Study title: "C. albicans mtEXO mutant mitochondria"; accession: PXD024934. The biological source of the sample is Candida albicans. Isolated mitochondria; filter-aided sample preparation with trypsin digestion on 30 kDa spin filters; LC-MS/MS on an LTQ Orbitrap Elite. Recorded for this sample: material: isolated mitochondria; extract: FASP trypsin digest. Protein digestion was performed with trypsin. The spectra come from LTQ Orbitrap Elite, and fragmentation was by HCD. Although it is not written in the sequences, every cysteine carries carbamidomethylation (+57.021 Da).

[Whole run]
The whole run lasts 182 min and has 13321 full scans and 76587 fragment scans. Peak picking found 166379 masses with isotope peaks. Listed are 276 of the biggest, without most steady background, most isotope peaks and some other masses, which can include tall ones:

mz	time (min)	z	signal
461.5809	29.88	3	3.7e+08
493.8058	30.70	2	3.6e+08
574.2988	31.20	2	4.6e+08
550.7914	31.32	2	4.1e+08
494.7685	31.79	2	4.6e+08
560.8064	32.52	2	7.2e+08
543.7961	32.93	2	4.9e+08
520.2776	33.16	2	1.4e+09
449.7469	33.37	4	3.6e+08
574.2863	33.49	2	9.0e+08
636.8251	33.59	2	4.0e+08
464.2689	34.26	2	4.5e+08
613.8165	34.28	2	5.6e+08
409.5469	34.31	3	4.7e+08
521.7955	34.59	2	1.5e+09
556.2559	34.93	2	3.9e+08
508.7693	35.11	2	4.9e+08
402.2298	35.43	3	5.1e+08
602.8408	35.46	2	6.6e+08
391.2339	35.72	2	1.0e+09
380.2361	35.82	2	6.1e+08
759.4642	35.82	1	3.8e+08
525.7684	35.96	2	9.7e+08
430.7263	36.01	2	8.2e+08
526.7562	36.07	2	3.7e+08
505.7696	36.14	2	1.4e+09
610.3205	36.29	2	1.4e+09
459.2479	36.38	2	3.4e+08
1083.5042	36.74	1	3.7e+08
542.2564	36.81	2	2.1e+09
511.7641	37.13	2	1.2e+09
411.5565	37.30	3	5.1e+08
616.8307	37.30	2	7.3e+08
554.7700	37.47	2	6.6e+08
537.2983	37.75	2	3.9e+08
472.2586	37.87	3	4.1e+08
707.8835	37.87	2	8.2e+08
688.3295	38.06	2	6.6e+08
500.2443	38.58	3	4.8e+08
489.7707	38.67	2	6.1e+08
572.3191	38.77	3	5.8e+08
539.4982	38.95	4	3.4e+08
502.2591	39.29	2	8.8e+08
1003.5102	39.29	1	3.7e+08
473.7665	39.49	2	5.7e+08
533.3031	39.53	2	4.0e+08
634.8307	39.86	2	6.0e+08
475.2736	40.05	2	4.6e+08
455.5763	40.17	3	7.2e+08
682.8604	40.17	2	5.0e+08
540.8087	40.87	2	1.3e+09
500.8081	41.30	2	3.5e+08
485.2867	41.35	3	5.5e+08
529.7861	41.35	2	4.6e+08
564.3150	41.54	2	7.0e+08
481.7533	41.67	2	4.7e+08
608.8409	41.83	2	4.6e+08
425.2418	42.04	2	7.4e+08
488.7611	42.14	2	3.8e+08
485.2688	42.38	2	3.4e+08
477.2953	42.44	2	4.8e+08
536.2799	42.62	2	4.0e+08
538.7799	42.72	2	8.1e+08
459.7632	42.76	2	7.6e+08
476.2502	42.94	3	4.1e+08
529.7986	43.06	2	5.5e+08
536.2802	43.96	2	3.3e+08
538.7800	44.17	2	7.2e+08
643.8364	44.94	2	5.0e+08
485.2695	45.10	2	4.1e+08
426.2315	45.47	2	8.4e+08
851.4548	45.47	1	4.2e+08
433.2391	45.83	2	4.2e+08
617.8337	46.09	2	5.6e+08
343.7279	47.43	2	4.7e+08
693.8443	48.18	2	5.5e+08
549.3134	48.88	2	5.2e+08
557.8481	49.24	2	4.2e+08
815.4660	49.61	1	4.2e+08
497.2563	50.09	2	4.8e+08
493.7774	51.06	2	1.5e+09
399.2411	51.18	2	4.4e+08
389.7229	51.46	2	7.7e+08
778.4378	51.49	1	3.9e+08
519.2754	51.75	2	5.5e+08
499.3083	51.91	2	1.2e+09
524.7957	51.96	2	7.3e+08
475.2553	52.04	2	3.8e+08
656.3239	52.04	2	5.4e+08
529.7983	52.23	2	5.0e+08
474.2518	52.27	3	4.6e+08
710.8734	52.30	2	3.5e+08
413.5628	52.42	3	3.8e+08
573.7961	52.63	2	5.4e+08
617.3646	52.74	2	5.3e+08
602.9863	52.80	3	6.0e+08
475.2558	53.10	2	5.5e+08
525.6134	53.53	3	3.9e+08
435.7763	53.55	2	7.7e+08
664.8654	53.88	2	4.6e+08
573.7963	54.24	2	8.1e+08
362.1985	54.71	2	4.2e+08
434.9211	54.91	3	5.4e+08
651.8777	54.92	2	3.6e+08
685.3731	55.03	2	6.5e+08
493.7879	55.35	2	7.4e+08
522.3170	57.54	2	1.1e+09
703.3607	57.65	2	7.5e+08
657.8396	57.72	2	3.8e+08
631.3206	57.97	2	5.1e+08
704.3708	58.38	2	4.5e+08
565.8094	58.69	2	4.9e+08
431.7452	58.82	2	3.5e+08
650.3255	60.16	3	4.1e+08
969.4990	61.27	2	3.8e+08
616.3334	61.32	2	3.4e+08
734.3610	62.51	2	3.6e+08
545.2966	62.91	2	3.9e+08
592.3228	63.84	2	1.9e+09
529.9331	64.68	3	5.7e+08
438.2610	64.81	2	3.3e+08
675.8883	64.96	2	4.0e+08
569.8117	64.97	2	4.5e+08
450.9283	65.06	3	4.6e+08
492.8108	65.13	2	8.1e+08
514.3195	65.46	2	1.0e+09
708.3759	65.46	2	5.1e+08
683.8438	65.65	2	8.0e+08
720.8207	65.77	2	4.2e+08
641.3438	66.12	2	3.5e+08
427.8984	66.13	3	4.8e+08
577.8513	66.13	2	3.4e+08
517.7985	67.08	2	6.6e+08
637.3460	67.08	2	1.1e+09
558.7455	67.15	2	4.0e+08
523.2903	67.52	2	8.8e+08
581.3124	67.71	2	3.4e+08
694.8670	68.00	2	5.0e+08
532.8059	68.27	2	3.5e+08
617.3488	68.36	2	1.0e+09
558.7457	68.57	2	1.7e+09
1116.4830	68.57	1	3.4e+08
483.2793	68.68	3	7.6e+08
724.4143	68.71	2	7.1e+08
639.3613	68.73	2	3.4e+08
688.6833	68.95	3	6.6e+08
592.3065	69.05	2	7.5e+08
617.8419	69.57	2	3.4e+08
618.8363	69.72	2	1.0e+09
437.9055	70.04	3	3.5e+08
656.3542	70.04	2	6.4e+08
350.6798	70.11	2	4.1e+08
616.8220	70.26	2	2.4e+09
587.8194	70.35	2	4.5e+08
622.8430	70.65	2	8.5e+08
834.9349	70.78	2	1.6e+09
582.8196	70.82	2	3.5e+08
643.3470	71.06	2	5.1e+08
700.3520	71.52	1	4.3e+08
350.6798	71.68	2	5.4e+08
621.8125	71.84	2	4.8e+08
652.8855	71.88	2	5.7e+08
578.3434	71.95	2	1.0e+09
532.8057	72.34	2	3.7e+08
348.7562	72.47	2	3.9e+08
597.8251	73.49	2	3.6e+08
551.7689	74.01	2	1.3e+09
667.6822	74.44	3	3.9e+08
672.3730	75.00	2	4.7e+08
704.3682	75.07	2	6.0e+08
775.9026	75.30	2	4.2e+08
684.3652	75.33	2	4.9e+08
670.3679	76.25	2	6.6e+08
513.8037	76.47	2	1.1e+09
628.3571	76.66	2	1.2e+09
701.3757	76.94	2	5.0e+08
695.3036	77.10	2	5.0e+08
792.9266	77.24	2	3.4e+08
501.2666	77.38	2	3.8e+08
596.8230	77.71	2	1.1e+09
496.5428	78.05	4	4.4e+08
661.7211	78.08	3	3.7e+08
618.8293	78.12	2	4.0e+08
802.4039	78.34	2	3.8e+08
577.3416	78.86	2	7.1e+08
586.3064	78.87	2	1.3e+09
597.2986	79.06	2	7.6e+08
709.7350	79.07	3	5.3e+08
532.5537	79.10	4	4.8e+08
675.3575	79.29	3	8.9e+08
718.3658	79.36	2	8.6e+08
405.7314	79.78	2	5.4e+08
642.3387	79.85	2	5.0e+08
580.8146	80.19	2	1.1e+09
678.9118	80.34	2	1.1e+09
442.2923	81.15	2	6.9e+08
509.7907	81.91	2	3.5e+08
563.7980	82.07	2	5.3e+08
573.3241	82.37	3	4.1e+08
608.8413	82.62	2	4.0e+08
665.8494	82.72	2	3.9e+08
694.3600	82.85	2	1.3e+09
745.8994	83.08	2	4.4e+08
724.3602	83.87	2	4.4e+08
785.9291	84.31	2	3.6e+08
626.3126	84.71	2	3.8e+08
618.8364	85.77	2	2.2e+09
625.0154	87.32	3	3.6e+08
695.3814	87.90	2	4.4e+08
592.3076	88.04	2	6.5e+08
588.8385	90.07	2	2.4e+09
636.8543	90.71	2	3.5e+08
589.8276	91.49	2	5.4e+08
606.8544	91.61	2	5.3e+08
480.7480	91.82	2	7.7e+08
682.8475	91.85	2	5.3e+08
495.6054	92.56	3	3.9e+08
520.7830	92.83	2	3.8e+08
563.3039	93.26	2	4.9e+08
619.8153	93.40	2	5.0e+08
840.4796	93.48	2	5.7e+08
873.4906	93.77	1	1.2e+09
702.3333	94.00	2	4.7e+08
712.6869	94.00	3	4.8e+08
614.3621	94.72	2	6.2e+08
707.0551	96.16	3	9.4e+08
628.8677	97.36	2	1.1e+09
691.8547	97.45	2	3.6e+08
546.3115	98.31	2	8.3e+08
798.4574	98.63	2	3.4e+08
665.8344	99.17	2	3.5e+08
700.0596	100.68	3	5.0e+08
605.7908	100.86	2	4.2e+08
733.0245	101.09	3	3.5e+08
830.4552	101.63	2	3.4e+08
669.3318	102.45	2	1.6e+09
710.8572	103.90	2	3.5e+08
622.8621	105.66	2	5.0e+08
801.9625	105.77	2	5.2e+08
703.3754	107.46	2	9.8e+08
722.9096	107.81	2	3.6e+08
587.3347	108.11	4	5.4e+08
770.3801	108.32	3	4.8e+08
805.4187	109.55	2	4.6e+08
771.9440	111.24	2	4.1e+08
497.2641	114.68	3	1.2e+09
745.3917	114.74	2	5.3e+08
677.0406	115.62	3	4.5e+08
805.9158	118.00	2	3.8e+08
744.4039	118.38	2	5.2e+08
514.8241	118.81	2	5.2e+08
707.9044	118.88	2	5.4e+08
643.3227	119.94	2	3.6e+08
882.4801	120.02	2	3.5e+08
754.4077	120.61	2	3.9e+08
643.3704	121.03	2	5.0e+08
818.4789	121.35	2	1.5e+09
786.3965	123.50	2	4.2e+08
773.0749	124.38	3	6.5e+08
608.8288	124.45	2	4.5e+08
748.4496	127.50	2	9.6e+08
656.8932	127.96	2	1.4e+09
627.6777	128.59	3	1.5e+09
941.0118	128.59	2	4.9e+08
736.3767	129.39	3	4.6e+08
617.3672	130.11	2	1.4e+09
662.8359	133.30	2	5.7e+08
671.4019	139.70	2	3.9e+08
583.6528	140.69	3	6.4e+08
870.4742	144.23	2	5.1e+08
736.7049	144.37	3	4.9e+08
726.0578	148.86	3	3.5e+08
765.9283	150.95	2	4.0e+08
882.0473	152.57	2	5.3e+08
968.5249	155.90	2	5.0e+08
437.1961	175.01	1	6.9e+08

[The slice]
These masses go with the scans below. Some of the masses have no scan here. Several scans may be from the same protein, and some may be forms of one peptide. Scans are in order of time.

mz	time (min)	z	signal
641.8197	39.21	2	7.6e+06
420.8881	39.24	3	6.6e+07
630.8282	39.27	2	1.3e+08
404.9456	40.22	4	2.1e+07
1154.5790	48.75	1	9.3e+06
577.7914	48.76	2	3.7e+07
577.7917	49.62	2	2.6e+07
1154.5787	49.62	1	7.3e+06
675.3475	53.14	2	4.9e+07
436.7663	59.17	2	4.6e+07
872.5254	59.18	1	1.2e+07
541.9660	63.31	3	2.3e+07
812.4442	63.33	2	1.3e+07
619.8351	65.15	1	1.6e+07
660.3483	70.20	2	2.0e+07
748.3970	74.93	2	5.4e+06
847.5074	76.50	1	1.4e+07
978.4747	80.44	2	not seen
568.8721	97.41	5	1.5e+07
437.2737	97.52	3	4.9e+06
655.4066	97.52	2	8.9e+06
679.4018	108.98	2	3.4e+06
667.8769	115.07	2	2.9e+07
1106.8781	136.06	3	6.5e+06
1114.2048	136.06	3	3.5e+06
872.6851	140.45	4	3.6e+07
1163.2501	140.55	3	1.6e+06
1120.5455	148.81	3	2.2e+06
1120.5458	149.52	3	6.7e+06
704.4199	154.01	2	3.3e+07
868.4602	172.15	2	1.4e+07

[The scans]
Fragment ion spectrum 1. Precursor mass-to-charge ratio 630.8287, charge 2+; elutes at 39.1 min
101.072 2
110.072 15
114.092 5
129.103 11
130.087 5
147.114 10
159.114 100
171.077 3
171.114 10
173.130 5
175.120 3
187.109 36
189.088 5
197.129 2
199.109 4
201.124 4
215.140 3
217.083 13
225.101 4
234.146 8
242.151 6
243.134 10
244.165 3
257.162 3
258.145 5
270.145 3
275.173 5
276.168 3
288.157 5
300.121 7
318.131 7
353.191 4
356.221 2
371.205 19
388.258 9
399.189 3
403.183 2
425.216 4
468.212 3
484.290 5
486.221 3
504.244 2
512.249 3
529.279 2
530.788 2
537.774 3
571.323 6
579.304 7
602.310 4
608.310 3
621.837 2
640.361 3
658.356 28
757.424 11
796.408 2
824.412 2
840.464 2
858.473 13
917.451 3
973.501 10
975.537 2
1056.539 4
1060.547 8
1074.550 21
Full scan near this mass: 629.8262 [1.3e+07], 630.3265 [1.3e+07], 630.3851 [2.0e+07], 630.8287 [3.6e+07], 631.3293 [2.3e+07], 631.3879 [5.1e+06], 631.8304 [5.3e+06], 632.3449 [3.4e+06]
Ions assigned:
m/z 147.11: y(1) +K
m/z 234.15: y(2) +S
m/z 371.21: y(3) +H
m/z 484.29: y(4) +L
m/z 571.32: y(5) +S
m/z 658.36: y(6) +S
m/z 757.42: y(7) +V
m/z 858.47: y(8) +T
m/z 973.50: y(9) +D
m/z 1074.55: y(10) +T
m/z 537.77: y(10)(2+)
m/z 187.11: b(2) +SV
m/z 288.16: b(3) +T
m/z 403.18: b(4) +D
m/z 129.10: y(1)-H2O
m/z 130.09: y(1)-NH3
m/z 353.19: y(3)-H2O
m/z 840.46: y(8)-H2O
m/z 1056.54: y(10)-H2O
m/z 270.15: b(3)-H2O
m/z 486.22: b(5)-H2O
m/z 159.11: a(2)
m/z 173.13: internal VT-CO
m/z 189.09: internal TD-CO
m/z 201.12: internal VT
m/z 217.08: internal TD
m/z 225.10: internal HS
m/z 300.12: internal TDT-H2O
m/z 318.13: internal TDT
m/z 425.22: internal SSLH
m/z 110.07: imm. H
Proposed sequence: SVTDTVSSLHSK (99%)

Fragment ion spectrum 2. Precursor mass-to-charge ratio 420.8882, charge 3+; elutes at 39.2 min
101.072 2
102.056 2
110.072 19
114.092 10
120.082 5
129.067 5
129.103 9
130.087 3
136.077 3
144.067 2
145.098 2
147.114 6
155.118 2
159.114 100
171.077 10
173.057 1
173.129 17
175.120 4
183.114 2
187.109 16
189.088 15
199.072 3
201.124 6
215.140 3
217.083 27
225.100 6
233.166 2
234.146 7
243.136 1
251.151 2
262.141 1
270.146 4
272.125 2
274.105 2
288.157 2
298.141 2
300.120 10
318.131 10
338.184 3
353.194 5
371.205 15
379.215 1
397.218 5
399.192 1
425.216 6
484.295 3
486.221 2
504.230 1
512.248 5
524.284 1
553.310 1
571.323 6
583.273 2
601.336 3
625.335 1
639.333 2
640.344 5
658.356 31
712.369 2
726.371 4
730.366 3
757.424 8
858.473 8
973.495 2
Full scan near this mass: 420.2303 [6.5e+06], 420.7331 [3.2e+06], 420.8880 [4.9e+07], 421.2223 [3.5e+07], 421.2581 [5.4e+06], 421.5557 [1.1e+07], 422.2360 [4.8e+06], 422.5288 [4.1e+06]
Same neutral mass as scan 1, in a different charge state and at about the same time. The peaks in common include scan 1's y(2), y(3), y(4), y(5), y(6), y(7), y(8) and y(9).
Ions assigned:
m/z 147.11: y(1) +K
m/z 234.15: y(2) +S
m/z 371.21: y(3) +H
m/z 484.30: y(4) +L
m/z 571.32: y(5) +S
m/z 658.36: y(6) +S
m/z 757.42: y(7) +V
m/z 379.22: y(7)(2+)
m/z 858.47: y(8) +T
m/z 973.50: y(9) +D
m/z 187.11: b(2) +SV
m/z 288.16: b(3) +T
m/z 504.23: b(5) +DT
m/z 129.10: y(1)-H2O
m/z 130.09: y(1)-NH3
m/z 353.19: y(3)-H2O
m/z 553.31: y(5)-H2O
m/z 640.34: y(6)-H2O
m/z 270.15: b(3)-H2O
m/z 486.22: b(5)-H2O
m/z 159.11: a(2)
m/z 173.13: internal VT-CO
m/z 183.11: internal VT-H2O
m/z 189.09: internal TD-CO
m/z 199.07: internal TD-H2O
m/z 201.12: internal VT
m/z 217.08: internal TD
m/z 225.10: internal HS
m/z 251.15: internal LH
m/z 300.12: internal TDT-H2O
m/z 318.13: internal TDT
m/z 338.18: internal SLH
m/z 425.22: internal SSLH
m/z 110.07: imm. H
Proposed sequence: SVTDTVSSLHSK (99%)

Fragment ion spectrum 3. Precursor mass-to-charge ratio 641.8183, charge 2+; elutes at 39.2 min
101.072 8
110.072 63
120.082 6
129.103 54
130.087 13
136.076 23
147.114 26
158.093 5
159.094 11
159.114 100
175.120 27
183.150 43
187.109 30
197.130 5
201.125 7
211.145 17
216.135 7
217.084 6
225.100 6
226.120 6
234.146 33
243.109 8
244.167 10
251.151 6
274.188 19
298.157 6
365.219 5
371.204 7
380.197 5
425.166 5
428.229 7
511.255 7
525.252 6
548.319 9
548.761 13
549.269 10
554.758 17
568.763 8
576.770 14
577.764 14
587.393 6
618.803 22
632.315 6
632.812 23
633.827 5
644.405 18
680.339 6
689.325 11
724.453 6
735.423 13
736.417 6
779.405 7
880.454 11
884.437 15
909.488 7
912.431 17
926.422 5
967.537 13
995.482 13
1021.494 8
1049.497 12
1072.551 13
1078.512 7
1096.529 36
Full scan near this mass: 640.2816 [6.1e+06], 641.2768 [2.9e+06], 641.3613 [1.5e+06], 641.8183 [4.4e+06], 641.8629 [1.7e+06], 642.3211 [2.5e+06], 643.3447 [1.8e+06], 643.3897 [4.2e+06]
Ions assigned: -
Proposed sequence: not identified

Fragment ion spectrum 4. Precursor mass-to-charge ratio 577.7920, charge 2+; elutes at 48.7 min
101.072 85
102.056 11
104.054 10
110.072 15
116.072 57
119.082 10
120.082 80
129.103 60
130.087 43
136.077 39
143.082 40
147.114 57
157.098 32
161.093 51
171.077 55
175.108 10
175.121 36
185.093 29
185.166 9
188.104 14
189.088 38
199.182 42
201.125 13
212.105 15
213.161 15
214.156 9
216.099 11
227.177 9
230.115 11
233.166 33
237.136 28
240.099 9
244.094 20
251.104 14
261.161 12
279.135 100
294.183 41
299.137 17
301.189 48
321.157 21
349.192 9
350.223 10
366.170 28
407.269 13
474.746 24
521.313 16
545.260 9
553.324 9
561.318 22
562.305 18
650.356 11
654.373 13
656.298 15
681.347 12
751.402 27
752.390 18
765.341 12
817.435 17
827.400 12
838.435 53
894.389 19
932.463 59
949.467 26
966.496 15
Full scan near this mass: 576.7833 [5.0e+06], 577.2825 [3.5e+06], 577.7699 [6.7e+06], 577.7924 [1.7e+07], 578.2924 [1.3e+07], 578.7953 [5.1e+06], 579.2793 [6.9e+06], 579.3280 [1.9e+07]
Ions assigned:
m/z 147.11: y(1) +K
m/z 294.18: y(2) +F
m/z 407.27: y(3) +L
m/z 521.31: y(4) +N
m/z 650.36: y(5) +E
m/z 751.40: y(6) +T
m/z 838.44: y(7) +S
m/z 966.50: y(8) +Q
m/z 189.09: b(2) +ST
m/z 129.10: y(1)-H2O
m/z 130.09: y(1)-NH3
m/z 949.47: y(8)-NH3
m/z 474.75: y(8)-H2O(2+)
m/z 171.08: b(2)-H2O
m/z 299.14: b(3)-H2O
m/z 161.09: a(2)
m/z 101.07: imm. Q
m/z 102.06: imm. E
m/z 120.08: imm. F
Proposed sequence: STQSTENLFK (99%)

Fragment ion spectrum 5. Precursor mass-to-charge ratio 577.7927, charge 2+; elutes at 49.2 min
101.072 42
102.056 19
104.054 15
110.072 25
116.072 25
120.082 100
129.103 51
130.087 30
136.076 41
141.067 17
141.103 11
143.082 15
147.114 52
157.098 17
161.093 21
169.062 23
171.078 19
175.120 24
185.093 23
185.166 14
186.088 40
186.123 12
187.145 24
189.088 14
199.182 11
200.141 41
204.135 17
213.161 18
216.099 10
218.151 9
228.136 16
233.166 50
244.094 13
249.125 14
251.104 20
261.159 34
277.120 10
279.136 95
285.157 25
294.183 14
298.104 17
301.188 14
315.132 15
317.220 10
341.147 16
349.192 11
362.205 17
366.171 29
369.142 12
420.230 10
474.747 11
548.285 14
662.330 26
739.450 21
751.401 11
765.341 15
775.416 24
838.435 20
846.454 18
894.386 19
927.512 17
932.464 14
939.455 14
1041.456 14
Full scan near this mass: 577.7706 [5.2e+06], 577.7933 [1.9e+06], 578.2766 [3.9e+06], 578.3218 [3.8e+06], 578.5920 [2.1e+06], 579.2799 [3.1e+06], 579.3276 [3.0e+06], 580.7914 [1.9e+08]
Same precursor as scan 4. Shared peaks include scan 4's b(2), y(1), y(2), y(6) and y(7).
Ions assigned:
m/z 147.11: y(1) +K
m/z 294.18: y(2) +F
m/z 751.40: y(6)
m/z 838.44: y(7) +S
m/z 189.09: b(2) +ST
m/z 129.10: y(1)-H2O
m/z 130.09: y(1)-NH3
m/z 474.75: y(8)-H2O(2+)
m/z 171.08: b(2)-H2O
m/z 161.09: a(2)
m/z 101.07: imm. Q
m/z 102.06: imm. E
m/z 120.08: imm. F
Proposed sequence: STQSTENLFK (99%)
Probably co-isolated: IFENCAAMAK, charge 2, m/z 577.77; its peaks: y(2) 218.15, b(2) 261.16, y(3) 349.19, y(4) 420.23, y(7) 765.34, y(8) 894.39, y(9) 1041.46

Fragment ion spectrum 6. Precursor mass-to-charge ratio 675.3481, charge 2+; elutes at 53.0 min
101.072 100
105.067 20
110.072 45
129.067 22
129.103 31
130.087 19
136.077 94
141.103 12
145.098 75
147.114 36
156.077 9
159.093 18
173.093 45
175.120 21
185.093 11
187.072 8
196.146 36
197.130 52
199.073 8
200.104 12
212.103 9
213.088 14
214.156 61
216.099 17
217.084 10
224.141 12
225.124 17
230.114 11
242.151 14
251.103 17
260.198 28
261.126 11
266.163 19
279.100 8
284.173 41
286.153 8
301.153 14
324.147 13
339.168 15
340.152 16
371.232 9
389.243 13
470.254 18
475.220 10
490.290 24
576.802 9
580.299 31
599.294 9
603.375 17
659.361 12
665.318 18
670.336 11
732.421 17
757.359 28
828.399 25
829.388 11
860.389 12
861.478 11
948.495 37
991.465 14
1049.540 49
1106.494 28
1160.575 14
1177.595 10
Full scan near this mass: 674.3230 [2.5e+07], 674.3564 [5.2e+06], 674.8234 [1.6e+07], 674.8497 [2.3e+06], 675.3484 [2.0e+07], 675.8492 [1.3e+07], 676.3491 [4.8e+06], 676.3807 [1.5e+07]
Ions assigned:
m/z 147.11: y(1) +K
m/z 260.20: y(2) +L
m/z 389.24: y(3) +E
m/z 490.29: y(4) +T
m/z 603.38: y(5) +L
m/z 732.42: y(6) +E
m/z 948.50: y(8) +SE
m/z 1049.54: y(9) +T
m/z 1177.60: y(10) +Q
m/z 173.09: b(2) +TA
m/z 301.15: b(3) +Q
m/z 129.10: y(1)-H2O
m/z 130.09: y(1)-NH3
m/z 371.23: y(3)-H2O
m/z 1160.58: y(10)-NH3
m/z 580.30: y(10)-H2O(2+)
m/z 145.10: a(2)
m/z 101.07: imm. Q
Proposed sequence: TAQTSEELTELK (99%)
Probably co-isolated: QIDYASAEWHK, charge 2, m/z 674.32; its peaks: b(2) 242.15, y(2) 284.17, y(3) 470.25, y(4) 599.29, y(5) 670.34, y(7) 828.40, y(8) 991.47, y(9) 1106.49

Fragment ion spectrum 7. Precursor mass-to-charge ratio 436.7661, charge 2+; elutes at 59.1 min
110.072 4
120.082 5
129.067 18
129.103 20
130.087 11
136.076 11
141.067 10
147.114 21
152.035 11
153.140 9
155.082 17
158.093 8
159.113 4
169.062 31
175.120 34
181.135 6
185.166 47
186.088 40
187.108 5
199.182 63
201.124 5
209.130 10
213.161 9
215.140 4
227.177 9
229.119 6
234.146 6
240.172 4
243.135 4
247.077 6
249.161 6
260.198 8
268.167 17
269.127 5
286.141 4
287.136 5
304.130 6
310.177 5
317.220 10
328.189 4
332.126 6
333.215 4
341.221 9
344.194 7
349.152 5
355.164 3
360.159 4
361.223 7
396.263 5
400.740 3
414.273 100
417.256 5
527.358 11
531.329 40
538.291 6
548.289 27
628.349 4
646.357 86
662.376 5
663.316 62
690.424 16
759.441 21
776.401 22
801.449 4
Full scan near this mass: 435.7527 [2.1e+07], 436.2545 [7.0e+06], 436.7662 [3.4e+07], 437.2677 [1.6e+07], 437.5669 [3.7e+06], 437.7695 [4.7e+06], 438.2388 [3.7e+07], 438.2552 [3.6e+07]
Ions assigned:
m/z 175.12: y(1) +R
m/z 361.22: y(3) +SV
m/z 531.33: y(5) +GI
m/z 646.36: y(6) +D
m/z 759.44: y(7) +I
m/z 227.18: b(2) +II
m/z 158.09: y(1)-NH3
m/z 344.19: y(3)-NH3
m/z 628.35: y(6)-H2O
m/z 199.18: a(2)
m/z 286.14: internal IDG
Proposed sequence: IIDGISVR (99%)

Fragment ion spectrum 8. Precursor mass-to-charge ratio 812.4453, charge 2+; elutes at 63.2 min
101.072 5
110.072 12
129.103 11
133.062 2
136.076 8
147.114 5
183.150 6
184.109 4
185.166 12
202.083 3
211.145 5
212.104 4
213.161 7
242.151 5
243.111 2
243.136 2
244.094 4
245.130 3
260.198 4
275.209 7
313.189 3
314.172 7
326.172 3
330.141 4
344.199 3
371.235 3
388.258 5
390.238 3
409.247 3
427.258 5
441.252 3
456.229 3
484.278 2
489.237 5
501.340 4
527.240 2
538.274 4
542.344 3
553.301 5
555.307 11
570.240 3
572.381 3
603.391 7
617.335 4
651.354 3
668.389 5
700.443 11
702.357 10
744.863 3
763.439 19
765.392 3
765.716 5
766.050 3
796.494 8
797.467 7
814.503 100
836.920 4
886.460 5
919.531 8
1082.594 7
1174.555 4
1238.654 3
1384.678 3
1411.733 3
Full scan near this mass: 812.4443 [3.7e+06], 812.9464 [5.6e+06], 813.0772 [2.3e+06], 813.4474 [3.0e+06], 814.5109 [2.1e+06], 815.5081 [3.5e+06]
Ions assigned:
m/z 147.11: y(1) +K
m/z 275.21: y(2) +K
m/z 390.24: y(3) +D
m/z 553.30: y(4) +Y
m/z 763.44: y(6) +PI
m/z 919.53: y(8) +GV
m/z 1082.59: y(9) +Y
m/z 1411.73: y(12) +SNQ
m/z 213.16: b(2) +VL
m/z 129.10: y(1)-H2O
m/z 185.17: a(2)
m/z 101.07: imm. Q
m/z 136.08: imm. Y
Proposed sequence: VLSNQYGVPIYDKK (99%)

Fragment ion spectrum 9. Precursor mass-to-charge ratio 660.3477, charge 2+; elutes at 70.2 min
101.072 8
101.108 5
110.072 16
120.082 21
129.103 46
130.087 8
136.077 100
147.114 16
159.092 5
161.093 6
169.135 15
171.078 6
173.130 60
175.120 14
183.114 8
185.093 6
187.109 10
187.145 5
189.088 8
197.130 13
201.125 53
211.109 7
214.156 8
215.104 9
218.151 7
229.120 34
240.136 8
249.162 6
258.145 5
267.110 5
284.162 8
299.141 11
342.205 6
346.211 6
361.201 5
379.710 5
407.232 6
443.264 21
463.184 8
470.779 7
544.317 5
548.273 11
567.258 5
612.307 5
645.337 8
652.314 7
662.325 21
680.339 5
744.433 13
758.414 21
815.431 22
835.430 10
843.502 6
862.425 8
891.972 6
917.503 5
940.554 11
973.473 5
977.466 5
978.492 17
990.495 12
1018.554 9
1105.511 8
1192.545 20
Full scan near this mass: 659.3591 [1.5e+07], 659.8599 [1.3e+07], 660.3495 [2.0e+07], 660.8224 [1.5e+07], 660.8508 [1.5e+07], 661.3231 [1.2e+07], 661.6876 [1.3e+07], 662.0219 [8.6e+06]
Ions assigned:
m/z 147.11: y(1) +K
m/z 346.21: y(3) +AQ
m/z 548.27: y(5) +SD
m/z 758.41: y(7) +PL
m/z 379.71: y(7)(2+)
m/z 815.43: y(8) +G
m/z 978.49: y(9) +Y
m/z 229.12: b(2) +EV
m/z 342.21: b(3) +I
m/z 129.10: y(1)-H2O
m/z 130.09: y(1)-NH3
m/z 258.15: y(2)-NH3
m/z 211.11: b(2)-H2O
m/z 201.13: a(2)
m/z 612.31: internal PLSDAQ
m/z 101.07: imm. Q
m/z 101.11: imm. K
m/z 136.08: imm. Y
Proposed sequence: EVIYGPLSDAQK (99%)
Probably co-isolated: VDYPVSLTPAQK, charge 2, m/z 659.36; its peaks: b(2) 215.10, y(4) 443.26, y(5) 544.32, y(7) 744.43, y(8) 843.50, y(9) 940.55

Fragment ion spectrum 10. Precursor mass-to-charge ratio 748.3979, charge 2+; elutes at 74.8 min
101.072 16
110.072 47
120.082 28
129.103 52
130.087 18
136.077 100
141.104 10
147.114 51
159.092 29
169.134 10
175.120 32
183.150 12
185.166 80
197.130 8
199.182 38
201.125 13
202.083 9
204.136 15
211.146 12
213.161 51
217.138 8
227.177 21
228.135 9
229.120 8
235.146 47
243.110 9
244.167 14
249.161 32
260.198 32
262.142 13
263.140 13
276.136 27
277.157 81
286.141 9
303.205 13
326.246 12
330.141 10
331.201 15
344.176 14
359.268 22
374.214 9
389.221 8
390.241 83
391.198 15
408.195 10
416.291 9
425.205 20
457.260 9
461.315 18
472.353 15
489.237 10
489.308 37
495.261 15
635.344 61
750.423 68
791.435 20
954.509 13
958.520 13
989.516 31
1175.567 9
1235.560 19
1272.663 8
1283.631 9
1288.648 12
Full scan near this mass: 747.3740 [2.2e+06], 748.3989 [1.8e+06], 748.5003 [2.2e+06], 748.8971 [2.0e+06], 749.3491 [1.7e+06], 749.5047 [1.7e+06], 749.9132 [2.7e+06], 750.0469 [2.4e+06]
Relative to scan 8, this peptide measures about 128.09 Da lighter. Recurring here: scan 8's b(2) and y(1). Shifted by that mass: that scan's y(3) to 262.14 (y(2) here), y(4) to 425.21 (y(3) here), y(6) to 635.34 (y(5) here), y(8) to 791.44 (y(7) here), y(12) to 1283.63 (y(11) here).
Ions assigned:
m/z 147.11: y(1) +K
m/z 262.14: y(2) +D
m/z 425.21: y(3) +Y
m/z 635.34: y(5) +PI
m/z 791.44: y(7) +GV
m/z 1283.63: y(11)
m/z 213.16: b(2) +VL
m/z 129.10: y(1)-H2O
m/z 130.09: y(1)-NH3
m/z 185.17: a(2)
m/z 330.14: internal SNQ
m/z 489.24: internal PIYD
m/z 101.07: imm. Q
m/z 136.08: imm. Y
Proposed sequence: VLSNQYGVPIYDK (99%)

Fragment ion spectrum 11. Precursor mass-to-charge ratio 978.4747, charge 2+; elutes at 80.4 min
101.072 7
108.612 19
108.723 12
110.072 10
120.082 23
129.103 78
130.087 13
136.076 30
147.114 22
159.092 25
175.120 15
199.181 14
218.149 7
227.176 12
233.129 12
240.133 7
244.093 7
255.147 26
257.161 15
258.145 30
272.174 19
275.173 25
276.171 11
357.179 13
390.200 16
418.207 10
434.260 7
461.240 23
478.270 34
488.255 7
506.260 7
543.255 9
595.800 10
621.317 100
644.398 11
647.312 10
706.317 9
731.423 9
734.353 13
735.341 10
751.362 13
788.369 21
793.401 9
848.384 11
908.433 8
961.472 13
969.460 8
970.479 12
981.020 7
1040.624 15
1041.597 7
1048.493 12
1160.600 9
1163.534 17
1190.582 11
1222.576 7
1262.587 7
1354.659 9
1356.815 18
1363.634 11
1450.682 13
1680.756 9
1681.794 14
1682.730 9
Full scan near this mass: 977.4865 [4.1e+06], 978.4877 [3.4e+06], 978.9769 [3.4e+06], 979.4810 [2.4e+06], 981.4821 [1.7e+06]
Ions assigned:
m/z 147.11: y(1) +K
m/z 275.17: y(2) +Q
m/z 390.20: y(3) +D
m/z 461.24: y(4) +A
m/z 647.31: y(5) +W
m/z 734.35: y(6) +S
m/z 848.38: y(7) +N
m/z 961.47: y(8) +L
m/z 1048.49: y(9) +S
m/z 1163.53: y(10) +D
m/z 1262.59: y(11) +V
m/z 1363.63: y(12) +T
m/z 1450.68: y(13) +S
m/z 1680.76: y(15) +TE
m/z 276.17: b(2) +KF
m/z 506.26: b(4) +TE
m/z 793.40: b(7) +STV
m/z 908.43: b(8) +D
m/z 1222.58: b(11) +SLN
m/z 1681.79: b(15)
m/z 129.10: y(1)-H2O
m/z 130.09: y(1)-NH3
m/z 257.16: y(2)-H2O
m/z 258.15: y(2)-NH3
m/z 488.26: b(4)-H2O
m/z 969.46: parent-H2O(2+)
m/z 101.07: imm. Q
m/z 120.08: imm. F
m/z 159.09: imm. W
Proposed sequence: KFTESTVDSLNSWADQK (99%)

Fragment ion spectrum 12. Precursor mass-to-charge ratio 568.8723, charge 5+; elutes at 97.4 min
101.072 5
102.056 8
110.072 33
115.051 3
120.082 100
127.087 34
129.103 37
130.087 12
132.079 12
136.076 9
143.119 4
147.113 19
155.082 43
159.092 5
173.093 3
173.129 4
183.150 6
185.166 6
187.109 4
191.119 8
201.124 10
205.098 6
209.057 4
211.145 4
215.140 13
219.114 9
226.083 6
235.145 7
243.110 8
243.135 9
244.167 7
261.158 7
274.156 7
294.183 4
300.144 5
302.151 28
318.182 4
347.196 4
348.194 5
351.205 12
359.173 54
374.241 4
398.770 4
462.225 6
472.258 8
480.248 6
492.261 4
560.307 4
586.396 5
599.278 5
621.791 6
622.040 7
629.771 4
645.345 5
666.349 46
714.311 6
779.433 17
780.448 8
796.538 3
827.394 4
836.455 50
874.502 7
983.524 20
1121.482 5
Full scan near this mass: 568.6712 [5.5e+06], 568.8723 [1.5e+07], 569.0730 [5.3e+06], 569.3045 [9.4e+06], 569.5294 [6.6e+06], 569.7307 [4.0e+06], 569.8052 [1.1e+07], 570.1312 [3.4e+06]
Ions assigned:
m/z 147.11: y(1) +K
m/z 347.20: y(3) +AE
m/z 462.23: y(4) +D
m/z 599.28: y(5) +H
m/z 300.14: y(5)(2+)
m/z 714.31: y(6) +D
m/z 827.39: y(7) +L
m/z 243.11: b(2) +NQ
m/z 129.10: y(1)-H2O
m/z 130.09: y(1)-NH3
m/z 226.08: b(2)-NH3
m/z 101.07: imm. Q
m/z 102.06: imm. E
m/z 110.07: imm. H
m/z 120.08: imm. F
Proposed sequence: NQISEFRDDELEHLNTALDHDAEK picked at isotope +1 (90%)

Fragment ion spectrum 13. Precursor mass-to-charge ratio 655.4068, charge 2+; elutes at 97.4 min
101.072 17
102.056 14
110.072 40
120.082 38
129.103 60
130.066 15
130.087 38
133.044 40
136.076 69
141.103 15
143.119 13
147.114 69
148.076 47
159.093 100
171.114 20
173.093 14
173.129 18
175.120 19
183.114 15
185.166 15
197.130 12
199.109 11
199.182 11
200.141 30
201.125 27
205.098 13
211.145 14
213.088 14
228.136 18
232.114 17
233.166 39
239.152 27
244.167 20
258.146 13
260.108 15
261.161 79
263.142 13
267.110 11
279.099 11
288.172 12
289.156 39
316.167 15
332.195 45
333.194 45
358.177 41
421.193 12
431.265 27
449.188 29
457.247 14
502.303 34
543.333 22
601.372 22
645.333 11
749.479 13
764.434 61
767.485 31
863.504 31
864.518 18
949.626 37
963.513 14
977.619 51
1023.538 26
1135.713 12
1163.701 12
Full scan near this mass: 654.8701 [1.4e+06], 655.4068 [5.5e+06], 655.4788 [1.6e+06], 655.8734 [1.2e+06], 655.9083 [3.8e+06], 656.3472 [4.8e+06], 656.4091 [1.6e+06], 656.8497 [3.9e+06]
Ions assigned:
m/z 147.11: y(1) +K
m/z 333.19: y(2) +W
m/z 543.33: y(4) +PL
m/z 767.49: b(7)
m/z 977.62: b(9) +PL
m/z 1163.70: b(10) +W
m/z 129.10: y(1)-H2O
m/z 130.09: y(1)-NH3
m/z 316.17: y(2)-NH3
m/z 239.15: b(2)-NH3
m/z 949.63: a(9)
m/z 1135.71: a(10)
m/z 159.09: imm. W
Proposed sequence: VRPSLLTPLWK (90%)

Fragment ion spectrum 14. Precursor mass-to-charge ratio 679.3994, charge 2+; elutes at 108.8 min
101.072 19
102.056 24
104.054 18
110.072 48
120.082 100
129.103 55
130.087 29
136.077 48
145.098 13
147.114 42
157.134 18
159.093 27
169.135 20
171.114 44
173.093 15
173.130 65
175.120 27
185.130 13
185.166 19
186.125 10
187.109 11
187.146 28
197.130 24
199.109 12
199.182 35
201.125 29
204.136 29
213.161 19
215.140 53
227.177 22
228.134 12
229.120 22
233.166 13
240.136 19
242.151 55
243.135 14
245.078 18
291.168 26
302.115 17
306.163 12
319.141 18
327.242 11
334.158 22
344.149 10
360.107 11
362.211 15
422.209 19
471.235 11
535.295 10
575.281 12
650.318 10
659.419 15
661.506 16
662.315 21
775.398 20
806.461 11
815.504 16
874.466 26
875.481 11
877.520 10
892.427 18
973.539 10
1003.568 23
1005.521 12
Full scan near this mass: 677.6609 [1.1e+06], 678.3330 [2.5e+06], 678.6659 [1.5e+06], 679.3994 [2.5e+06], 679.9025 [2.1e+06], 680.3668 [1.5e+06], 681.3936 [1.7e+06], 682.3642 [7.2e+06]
Ions assigned:
m/z 147.11: y(1) +K
m/z 204.14: y(2) +G
m/z 659.42: y(7)
m/z 815.50: y(9) +GV
m/z 1003.57: y(11) +GM
m/z 171.11: b(2) +LG
m/z 242.15: b(3) +A
m/z 129.10: y(1)-H2O
m/z 130.09: y(1)-NH3
m/z 186.13: y(2)-H2O
m/z 187.11: y(2)-NH3
m/z 104.05: imm. M
Proposed sequence: LGAIGMGVGTALIGK (99%)

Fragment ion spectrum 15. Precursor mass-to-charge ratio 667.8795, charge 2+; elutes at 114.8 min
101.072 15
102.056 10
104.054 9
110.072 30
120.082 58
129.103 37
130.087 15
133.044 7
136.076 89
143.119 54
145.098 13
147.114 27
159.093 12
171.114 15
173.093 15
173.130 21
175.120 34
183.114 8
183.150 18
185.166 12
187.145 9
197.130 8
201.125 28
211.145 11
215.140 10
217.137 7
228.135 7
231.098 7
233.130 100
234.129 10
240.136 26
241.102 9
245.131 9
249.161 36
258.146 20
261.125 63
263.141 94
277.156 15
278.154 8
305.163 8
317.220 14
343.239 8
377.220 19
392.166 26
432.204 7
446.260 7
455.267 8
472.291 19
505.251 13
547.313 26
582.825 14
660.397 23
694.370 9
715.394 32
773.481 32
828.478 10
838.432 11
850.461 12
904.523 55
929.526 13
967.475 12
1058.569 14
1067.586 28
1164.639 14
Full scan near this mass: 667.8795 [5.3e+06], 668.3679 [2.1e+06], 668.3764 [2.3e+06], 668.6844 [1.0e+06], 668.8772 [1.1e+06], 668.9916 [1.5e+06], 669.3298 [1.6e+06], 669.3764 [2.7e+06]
Ions assigned:
m/z 147.11: y(1) +K
m/z 317.22: y(3) +GI
m/z 446.26: y(4) +E
m/z 547.31: y(5) +T
m/z 660.40: y(6) +I
m/z 773.48: y(7) +L
m/z 904.52: y(8) +M
m/z 1067.59: y(9) +Y
m/z 1164.64: y(10) +P
m/z 582.83: y(10)(2+)
m/z 171.11: b(2) +AV
m/z 129.10: y(1)-H2O
m/z 130.09: y(1)-NH3
m/z 143.12: a(2)
m/z 392.17: internal PYM
m/z 505.25: internal PYML
m/z 102.06: imm. E
m/z 104.05: imm. M
m/z 136.08: imm. Y
Proposed sequence: AVPYMLITEGIK (99%)

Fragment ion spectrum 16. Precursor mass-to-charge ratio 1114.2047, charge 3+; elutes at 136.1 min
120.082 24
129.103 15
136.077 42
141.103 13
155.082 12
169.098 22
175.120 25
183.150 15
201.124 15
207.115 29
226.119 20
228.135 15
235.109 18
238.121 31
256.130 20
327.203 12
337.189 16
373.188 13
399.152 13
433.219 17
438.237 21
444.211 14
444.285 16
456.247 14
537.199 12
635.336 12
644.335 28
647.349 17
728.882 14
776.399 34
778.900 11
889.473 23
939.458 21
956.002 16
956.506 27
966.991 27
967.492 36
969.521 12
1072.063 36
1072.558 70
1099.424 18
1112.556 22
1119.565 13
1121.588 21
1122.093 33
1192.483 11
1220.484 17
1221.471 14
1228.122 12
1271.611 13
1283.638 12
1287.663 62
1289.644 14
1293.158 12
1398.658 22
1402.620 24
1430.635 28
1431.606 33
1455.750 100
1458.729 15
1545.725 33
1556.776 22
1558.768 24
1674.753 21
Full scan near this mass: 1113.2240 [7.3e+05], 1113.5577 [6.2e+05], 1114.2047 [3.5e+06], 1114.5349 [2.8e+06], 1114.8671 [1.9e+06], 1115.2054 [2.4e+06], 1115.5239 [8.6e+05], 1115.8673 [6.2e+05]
Ions assigned: -
Proposed sequence: unassigned

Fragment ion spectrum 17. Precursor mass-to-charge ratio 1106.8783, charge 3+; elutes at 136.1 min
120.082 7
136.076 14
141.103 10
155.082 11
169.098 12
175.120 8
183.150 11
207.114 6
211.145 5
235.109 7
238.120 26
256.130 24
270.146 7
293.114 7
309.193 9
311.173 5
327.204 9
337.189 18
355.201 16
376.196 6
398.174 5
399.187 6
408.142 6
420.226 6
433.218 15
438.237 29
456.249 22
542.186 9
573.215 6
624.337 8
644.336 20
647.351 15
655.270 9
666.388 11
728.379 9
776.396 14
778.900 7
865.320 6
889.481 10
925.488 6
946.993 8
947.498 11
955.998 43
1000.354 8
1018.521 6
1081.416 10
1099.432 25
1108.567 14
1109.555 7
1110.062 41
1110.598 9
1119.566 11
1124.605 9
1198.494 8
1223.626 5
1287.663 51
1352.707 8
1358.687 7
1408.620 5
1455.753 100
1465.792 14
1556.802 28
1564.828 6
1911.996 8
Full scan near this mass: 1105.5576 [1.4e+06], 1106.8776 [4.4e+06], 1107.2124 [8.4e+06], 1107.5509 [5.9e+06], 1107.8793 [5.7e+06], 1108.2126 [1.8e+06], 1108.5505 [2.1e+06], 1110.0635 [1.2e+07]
Ions assigned:
m/z 175.12: y(1) +R
m/z 376.20: y(3) +SN
m/z 433.22: y(4) +G
m/z 647.35: y(6) +TL
m/z 776.40: y(7) +E
m/z 889.48: y(8) +L
m/z 1018.52: y(9) +E
m/z 1119.57: y(10) +T
m/z 1287.66: y(12) +PA
m/z 644.34: y(12)(2+)
m/z 1358.69: y(13) +A
m/z 1455.75: y(14) +P
m/z 728.38: y(14)(2+)
m/z 1556.80: y(15) +T
m/z 778.90: y(15)(2+)
m/z 956.00: y(19)(2+)
m/z 1110.60: y(22)(2+) +VPI
m/z 235.11: b(2) +SF
m/z 398.17: b(3) +Y
m/z 1000.35: b(8)
m/z 1099.43: b(9) +V
m/z 1198.49: b(10) +V
m/z 1408.62: b(12) +PI
m/z 946.99: y(19)-H2O(2+)
m/z 947.50: y(19)-NH3(2+)
m/z 1081.42: b(9)-H2O
m/z 207.11: a(2)
m/z 141.10: internal PA-CO
m/z 155.08: internal PG
m/z 169.10: internal PA
m/z 183.15: internal PI-CO
m/z 211.15: internal PI
m/z 238.12: internal PGT-H2O
m/z 256.13: internal PGT
m/z 270.15: internal TPA
m/z 293.11: internal YE
m/z 337.19: internal PAPA
m/z 355.20: internal PGTV
m/z 399.19: internal PATE
m/z 408.14: internal YED
m/z 438.24: internal PAPAT
m/z 456.25: internal PGTVT
m/z 120.08: imm. F
m/z 136.08: imm. Y
Proposed sequence: SFYEDDENVVPIPGTVTPAPATELETLGSNR (99%)

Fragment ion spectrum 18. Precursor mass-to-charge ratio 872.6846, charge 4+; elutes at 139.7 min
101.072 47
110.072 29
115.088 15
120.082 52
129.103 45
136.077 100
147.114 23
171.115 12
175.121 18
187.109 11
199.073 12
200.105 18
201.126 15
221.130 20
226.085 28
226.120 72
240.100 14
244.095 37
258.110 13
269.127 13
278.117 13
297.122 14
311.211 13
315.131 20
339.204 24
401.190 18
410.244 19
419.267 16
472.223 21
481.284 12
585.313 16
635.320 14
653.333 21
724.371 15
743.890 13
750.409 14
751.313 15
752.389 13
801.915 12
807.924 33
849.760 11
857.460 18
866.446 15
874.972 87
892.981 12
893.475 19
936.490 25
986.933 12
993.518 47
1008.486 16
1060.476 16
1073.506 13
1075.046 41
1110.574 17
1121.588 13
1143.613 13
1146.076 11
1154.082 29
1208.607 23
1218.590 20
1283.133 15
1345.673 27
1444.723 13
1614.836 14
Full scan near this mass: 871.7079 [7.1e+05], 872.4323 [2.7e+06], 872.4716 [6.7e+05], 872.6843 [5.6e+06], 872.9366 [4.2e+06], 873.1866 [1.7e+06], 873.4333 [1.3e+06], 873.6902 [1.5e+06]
Ions assigned:
m/z 147.11: y(1) +K
m/z 419.27: y(4) +SGK
m/z 750.41: y(7) +TTE
m/z 1008.49: y(9) +EE
m/z 1121.59: y(10) +I
m/z 1208.61: y(11) +S
m/z 1345.67: y(12) +H
m/z 1444.72: y(13) +V
m/z 1614.84: y(15) +GL
m/z 807.92: y(15)(2+)
m/z 857.46: y(16)(2+) +V
m/z 892.98: y(17)(2+) +A
m/z 936.49: y(18)(2+) +S
m/z 993.52: y(19)(2+) +N
m/z 1075.05: y(20)(2+) +Y
m/z 1110.57: y(21)(2+) +A
m/z 1154.08: y(22)(2+) +S
m/z 1218.59: y(23)(2+) +E
m/z 244.10: b(2) +EN
m/z 315.13: b(3) +A
m/z 653.33: b(6) +PQI
m/z 724.37: b(7) +A
m/z 129.10: y(1)-H2O
m/z 201.13: y(4)-H2O(2+)
m/z 226.09: b(2)-H2O
m/z 297.12: b(3)-H2O
m/z 635.32: b(6)-H2O
m/z 171.12: internal AV
m/z 200.11: internal AQ
m/z 226.12: internal PQ
m/z 240.10: internal QE-H2O
m/z 258.11: internal QE
m/z 278.12: internal YN
m/z 339.20: internal PQI
m/z 410.24: internal APQI
m/z 101.07: imm. Q
m/z 110.07: imm. H
m/z 136.08: imm. Y
m/z 893.48: y(17)(2+) isotope
Proposed sequence: ENAPQIAAQQESAYNSAVGLVHSIEETTESGKK picked at isotope +1 (95%)

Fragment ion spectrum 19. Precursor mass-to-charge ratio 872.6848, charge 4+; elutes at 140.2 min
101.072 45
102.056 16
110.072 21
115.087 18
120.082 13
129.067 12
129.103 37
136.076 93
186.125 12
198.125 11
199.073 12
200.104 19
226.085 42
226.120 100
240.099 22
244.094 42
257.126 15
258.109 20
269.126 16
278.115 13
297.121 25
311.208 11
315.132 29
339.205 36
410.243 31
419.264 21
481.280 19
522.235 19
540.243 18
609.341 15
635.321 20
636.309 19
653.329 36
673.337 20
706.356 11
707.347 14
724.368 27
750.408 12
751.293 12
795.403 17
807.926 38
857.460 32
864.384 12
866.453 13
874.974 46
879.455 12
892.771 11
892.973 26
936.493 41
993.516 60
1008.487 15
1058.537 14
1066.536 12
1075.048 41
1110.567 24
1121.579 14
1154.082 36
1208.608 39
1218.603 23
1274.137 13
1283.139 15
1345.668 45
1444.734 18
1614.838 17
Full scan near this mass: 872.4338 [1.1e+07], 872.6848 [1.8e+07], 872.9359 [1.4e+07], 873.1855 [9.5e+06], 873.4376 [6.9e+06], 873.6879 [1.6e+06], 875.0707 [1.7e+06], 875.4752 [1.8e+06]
Ions assigned:
m/z 419.26: y(4)
m/z 750.41: y(7) +TTE
m/z 1008.49: y(9) +EE
m/z 1121.58: y(10) +I
m/z 1208.61: y(11) +S
m/z 1345.67: y(12) +H
m/z 673.34: y(12)(2+)
m/z 1444.73: y(13) +V
m/z 1614.84: y(15) +GL
m/z 807.93: y(15)(2+)
m/z 857.46: y(16)(2+) +V
m/z 892.97: y(17)(2+) +A
m/z 936.49: y(18)(2+) +S
m/z 993.52: y(19)(2+) +N
m/z 1075.05: y(20)(2+) +Y
m/z 1110.57: y(21)(2+) +A
m/z 1154.08: y(22)(2+) +S
m/z 1218.60: y(23)(2+) +E
m/z 244.09: b(2) +EN
m/z 315.13: b(3) +A
m/z 540.24: b(5) +PQ
m/z 653.33: b(6) +I
m/z 724.37: b(7) +A
m/z 795.40: b(8) +A
m/z 129.10: y(1)-H2O
m/z 1066.54: y(20)-NH3(2+)
m/z 226.09: b(2)-H2O
m/z 297.12: b(3)-H2O
m/z 522.24: b(5)-H2O
m/z 635.32: b(6)-H2O
m/z 706.36: b(7)-H2O
m/z 102.06: a(1)
m/z 186.13: internal GK
m/z 198.13: internal PQ-CO
m/z 200.10: internal AQ
m/z 226.12: internal PQ
m/z 240.10: internal QE-H2O
m/z 257.13: internal QQ
m/z 258.11: internal QE
m/z 278.12: internal YN
m/z 339.21: internal PQI
m/z 410.24: internal APQI
m/z 481.28: internal PQIAA
m/z 609.34: internal PQIAAQ
m/z 101.07: imm. Q
m/z 110.07: imm. H
m/z 136.08: imm. Y
Proposed sequence: ENAPQIAAQQESAYNSAVGLVHSIEETTESGKK picked at isotope +1 (95%)

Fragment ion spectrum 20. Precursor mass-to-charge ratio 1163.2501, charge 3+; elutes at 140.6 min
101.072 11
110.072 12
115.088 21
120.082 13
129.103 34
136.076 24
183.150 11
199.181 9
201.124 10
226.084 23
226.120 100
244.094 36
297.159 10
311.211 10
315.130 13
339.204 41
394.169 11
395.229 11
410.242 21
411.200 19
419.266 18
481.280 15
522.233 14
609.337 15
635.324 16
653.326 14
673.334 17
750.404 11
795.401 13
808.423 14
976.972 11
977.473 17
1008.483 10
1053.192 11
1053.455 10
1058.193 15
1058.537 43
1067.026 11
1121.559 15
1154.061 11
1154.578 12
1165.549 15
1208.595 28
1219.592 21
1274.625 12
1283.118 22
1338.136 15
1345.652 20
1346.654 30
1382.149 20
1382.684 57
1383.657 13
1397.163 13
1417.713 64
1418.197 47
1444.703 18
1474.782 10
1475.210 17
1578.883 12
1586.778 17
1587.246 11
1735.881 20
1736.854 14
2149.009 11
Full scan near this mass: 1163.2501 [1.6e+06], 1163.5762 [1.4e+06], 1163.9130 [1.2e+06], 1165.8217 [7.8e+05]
Ions assigned:
m/z 419.27: y(4)
m/z 750.40: y(7) +TTE
m/z 1008.48: y(9) +EE
m/z 1121.56: y(10) +I
m/z 1208.60: y(11) +S
m/z 1345.65: y(12) +H
m/z 673.33: y(12)(2+)
m/z 1444.70: y(13) +V
m/z 1154.06: y(22)(2+)
m/z 1346.65: y(25)(2+) +QQE
m/z 1382.15: y(26)(2+) +A
m/z 1417.71: y(27)(2+) +A
m/z 1586.78: y(30)(2+) +PQI
m/z 1058.19: y(30)(3+)
m/z 244.09: b(2) +EN
m/z 315.13: b(3) +A
m/z 653.33: b(6) +PQI
m/z 795.40: b(8) +AA
m/z 129.10: y(1)-H2O
m/z 1338.14: y(25)-NH3(2+)
m/z 226.08: b(2)-H2O
m/z 394.17: b(4)-H2O
m/z 522.23: b(5)-H2O
m/z 635.32: b(6)-H2O
m/z 339.20: internal PQI
m/z 410.24: internal APQI
m/z 411.20: internal NAPQ
m/z 609.34: internal PQIAAQ
m/z 101.07: imm. Q
m/z 110.07: imm. H
m/z 136.08: imm. Y
m/z 1058.54: y(30)(3+) isotope
Proposed sequence: ENAPQIAAQQESAYNSAVGLVHSIEETTESGKK picked at isotope +1 (85%); or ENAPQIAAQQESAYN[+0.9840]SAVGLVHSIEETTESGKK (5%)
A deamidated peptide is hard to tell from a heavier isotope of the unmodified one.

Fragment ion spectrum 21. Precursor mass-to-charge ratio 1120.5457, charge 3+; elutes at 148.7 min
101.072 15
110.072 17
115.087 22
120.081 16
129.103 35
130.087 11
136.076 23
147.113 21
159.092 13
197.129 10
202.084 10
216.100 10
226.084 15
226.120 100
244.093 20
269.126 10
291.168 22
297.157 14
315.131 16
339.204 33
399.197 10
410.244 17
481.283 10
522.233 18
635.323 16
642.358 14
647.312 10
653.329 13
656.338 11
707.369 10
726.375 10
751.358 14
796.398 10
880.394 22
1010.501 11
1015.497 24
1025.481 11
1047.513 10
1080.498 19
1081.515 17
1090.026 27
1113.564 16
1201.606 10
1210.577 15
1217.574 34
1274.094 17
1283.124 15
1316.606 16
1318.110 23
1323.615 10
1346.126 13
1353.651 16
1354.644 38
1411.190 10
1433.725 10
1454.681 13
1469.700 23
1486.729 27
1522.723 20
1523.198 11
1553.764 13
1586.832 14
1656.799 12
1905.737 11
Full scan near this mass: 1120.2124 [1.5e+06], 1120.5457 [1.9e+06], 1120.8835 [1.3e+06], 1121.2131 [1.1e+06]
Ions assigned:
m/z 147.11: y(1) +K
m/z 291.17: y(3) +SG
m/z 751.36: y(7)
m/z 880.39: y(8) +E
m/z 1080.50: y(10) +SI
m/z 1217.57: y(11) +H
m/z 1486.73: y(14) +GLV
m/z 1090.03: y(21)(2+)
m/z 1318.11: y(25)(2+)
m/z 1353.65: y(26)(2+) +A
m/z 1522.72: y(29)(2+) +PQI
m/z 1015.50: y(29)(3+)
m/z 244.09: b(2) +EN
m/z 315.13: b(3) +A
m/z 653.33: b(6) +PQI
m/z 129.10: y(1)-H2O
m/z 130.09: y(1)-NH3
m/z 1469.70: y(14)-NH3
m/z 1081.52: y(21)-NH3(2+)
m/z 1274.09: y(24)-NH3(2+)
m/z 226.08: b(2)-H2O
m/z 522.23: b(5)-H2O
m/z 635.32: b(6)-H2O
m/z 1411.19: b(27)-NH3(2+)
m/z 216.10: a(2)
m/z 202.08: internal NS
m/z 226.12: internal PQ
m/z 297.16: internal APQ
m/z 339.20: internal PQI
m/z 399.20: internal AAQQ
m/z 410.24: internal APQI
m/z 101.07: imm. Q
m/z 110.07: imm. H
m/z 136.08: imm. Y
Proposed sequence: ENAPQIAAQQESAYNSAVGLVHSIEETTESGK picked at isotope +1 (90%)

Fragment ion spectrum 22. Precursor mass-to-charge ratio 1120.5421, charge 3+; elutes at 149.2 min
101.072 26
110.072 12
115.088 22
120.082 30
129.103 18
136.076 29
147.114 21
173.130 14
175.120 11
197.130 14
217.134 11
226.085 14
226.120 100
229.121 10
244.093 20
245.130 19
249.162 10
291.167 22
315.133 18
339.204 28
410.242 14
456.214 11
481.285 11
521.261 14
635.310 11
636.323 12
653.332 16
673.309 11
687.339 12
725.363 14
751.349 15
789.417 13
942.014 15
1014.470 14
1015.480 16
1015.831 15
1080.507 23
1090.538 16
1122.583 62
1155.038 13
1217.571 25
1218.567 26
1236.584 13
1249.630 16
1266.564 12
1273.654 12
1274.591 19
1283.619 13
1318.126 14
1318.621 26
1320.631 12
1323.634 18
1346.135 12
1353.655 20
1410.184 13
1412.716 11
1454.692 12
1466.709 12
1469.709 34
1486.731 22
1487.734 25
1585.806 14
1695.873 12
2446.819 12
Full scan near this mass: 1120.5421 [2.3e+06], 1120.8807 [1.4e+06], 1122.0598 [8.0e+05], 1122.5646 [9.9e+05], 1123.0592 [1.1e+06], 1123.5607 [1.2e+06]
Ions assigned:
m/z 147.11: y(1) +K
m/z 291.17: y(3) +SG
m/z 521.26: y(5) +TE
m/z 751.35: y(7) +ET
m/z 1080.51: y(10) +SIE
m/z 1217.57: y(11) +H
m/z 1486.73: y(14) +GLV
m/z 1585.81: y(15) +V
m/z 1218.57: y(23)(2+)
m/z 1318.13: y(25)(2+) +AQ
m/z 1353.66: y(26)(2+) +A
m/z 1410.18: y(27)(2+) +I
m/z 244.09: b(2) +EN
m/z 315.13: b(3) +A
m/z 653.33: b(6) +PQI
m/z 129.10: y(1)-H2O
m/z 1412.72: y(13)-NH3
m/z 1469.71: y(14)-NH3
m/z 226.09: b(2)-H2O
m/z 635.31: b(6)-H2O
m/z 1320.63: b(13)-H2O
m/z 339.20: internal PQI
m/z 410.24: internal APQI
m/z 101.07: imm. Q
m/z 110.07: imm. H
m/z 136.08: imm. Y
m/z 1318.62: y(25)(2+) isotope
m/z 1487.73: y(14) isotope
Proposed sequence: ENAPQIAAQQESAYNSAVGLVHSIEETTESGK picked at isotope +1 (80%); or ENAPQIAAQQESAYN[+0.9840]SAVGLVHSIEETTESGK (10%)
A deamidated peptide is hard to tell from a heavier isotope of the unmodified one.

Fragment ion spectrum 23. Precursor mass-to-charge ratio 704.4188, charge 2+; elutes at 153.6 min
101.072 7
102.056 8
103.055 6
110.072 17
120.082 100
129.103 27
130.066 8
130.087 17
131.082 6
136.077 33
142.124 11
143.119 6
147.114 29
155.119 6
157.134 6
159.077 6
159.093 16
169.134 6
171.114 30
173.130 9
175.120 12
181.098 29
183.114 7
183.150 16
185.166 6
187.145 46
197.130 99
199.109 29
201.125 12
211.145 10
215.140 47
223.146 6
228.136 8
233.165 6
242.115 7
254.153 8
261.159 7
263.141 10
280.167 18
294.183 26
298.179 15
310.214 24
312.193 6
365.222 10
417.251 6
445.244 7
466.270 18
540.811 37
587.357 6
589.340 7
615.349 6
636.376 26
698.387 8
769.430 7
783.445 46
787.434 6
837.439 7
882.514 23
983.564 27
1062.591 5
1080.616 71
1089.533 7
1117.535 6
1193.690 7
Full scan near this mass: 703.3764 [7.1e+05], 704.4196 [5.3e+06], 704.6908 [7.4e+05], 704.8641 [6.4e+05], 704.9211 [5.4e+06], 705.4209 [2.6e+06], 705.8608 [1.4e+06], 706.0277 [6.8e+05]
Ions assigned:
m/z 147.11: y(1) +K
m/z 294.18: y(2) +F
m/z 365.22: y(3) +A
m/z 466.27: y(4) +T
m/z 636.38: y(6) +GL
m/z 783.45: y(7) +F
m/z 882.51: y(8) +V
m/z 983.56: y(9) +T
m/z 1080.62: y(10) +P
m/z 540.81: y(10)(2+)
m/z 215.14: b(2) +IT
m/z 129.10: y(1)-H2O
m/z 130.09: y(1)-NH3
m/z 197.13: b(2)-H2O
m/z 310.21: b(3)-H2O
m/z 187.15: a(2)
m/z 143.12: internal GL-CO
m/z 171.11: internal GL
m/z 173.13: internal TV-CO
m/z 181.10: internal PT-H2O
m/z 183.11: internal TV-H2O
m/z 183.15: internal LP-CO
m/z 199.11: internal PT
m/z 201.13: internal TV
m/z 211.15: internal LP
m/z 280.17: internal PTV-H2O
m/z 298.18: internal PTV
m/z 312.19: internal TLP
m/z 417.25: internal VFGL
m/z 445.24: internal PTVF
m/z 120.08: imm. F
Proposed sequence: ITLPTVFGLTAFK (99%)

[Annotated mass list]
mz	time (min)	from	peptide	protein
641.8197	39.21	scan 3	unassigned	-
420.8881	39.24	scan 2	SVTDTVSSLHSK	MICOS complex subunit (Q5A2C6)
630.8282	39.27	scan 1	SVTDTVSSLHSK	MICOS complex subunit (Q5A2C6)
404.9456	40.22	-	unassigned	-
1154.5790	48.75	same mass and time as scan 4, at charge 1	STQSTENLFK	MICOS complex subunit (Q5A2C6)
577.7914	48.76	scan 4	STQSTENLFK	MICOS complex subunit (Q5A2C6)
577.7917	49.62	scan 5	STQSTENLFK	MICOS complex subunit (Q5A2C6)
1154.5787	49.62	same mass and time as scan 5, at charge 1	STQSTENLFK	MICOS complex subunit (Q5A2C6)
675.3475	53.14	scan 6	TAQTSEELTELK	COQ7
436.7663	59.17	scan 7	IIDGISVR	MICOS complex subunit (Q5A2C6)
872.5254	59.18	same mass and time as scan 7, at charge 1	IIDGISVR	MICOS complex subunit (Q5A2C6)
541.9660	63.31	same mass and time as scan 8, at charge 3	VLSNQYGVPIYDKK	COQ7
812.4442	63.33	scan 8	VLSNQYGVPIYDKK	COQ7
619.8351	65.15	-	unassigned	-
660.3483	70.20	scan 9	EVIYGPLSDAQK	COQ7
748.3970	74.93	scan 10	VLSNQYGVPIYDK	COQ7
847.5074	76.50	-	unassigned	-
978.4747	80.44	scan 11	KFTESTVDSLNSWADQK	MICOS complex subunit (Q5A2C6)
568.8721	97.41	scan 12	NQISEFRDDELEHLNTALDHDAEK picked at isotope +1	COQ7
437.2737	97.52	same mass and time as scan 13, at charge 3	VRPSLLTPLWK	COQ7
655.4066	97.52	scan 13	VRPSLLTPLWK	COQ7
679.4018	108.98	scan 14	LGAIGMGVGTALIGK	COQ7
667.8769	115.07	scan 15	AVPYMLITEGIK	COQ7
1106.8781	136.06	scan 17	SFYEDDENVVPIPGTVTPAPATELETLGSNR	MICOS complex subunit (Q5A2C6)
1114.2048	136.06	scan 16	unassigned	-
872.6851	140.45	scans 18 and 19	ENAPQIAAQQESAYNSAVGLVHSIEETTESGKK picked at isotope +1	MICOS complex subunit (Q5A2C6)
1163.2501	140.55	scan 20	ENAPQIAAQQESAYNSAVGLVHSIEETTESGKK picked at isotope +1	MICOS complex subunit (Q5A2C6)
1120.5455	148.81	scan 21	ENAPQIAAQQESAYNSAVGLVHSIEETTESGK picked at isotope +1	MICOS complex subunit (Q5A2C6)
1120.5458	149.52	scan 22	ENAPQIAAQQESAYNSAVGLVHSIEETTESGK picked at isotope +1 (uncertain)	MICOS complex subunit (Q5A2C6)
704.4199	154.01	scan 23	ITLPTVFGLTAFK	MICOS complex subunit (Q5A2C6)
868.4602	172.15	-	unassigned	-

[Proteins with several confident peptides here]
- Scans 1, 2, 4, 5, 7, 11, 17, 18, 19, 20, 21, 22 and 23: 8 peptides of MICOS complex subunit (CAALFM_C105490CA, Q5A2C6). These scans cover residues 36-84, 88-104, 114-125, 156-168 and 188-220 of its 248 residues.
- Scans 6, 8, 9, 10, 12, 13, 14 and 15: 8 peptides of 5-demethoxyubiquinone hydroxylase, mitochondrial (COQ7, A0A1D8PN46). These scans cover residues 38-49, 111-136, 160-173 and 186-233 of its 246 residues.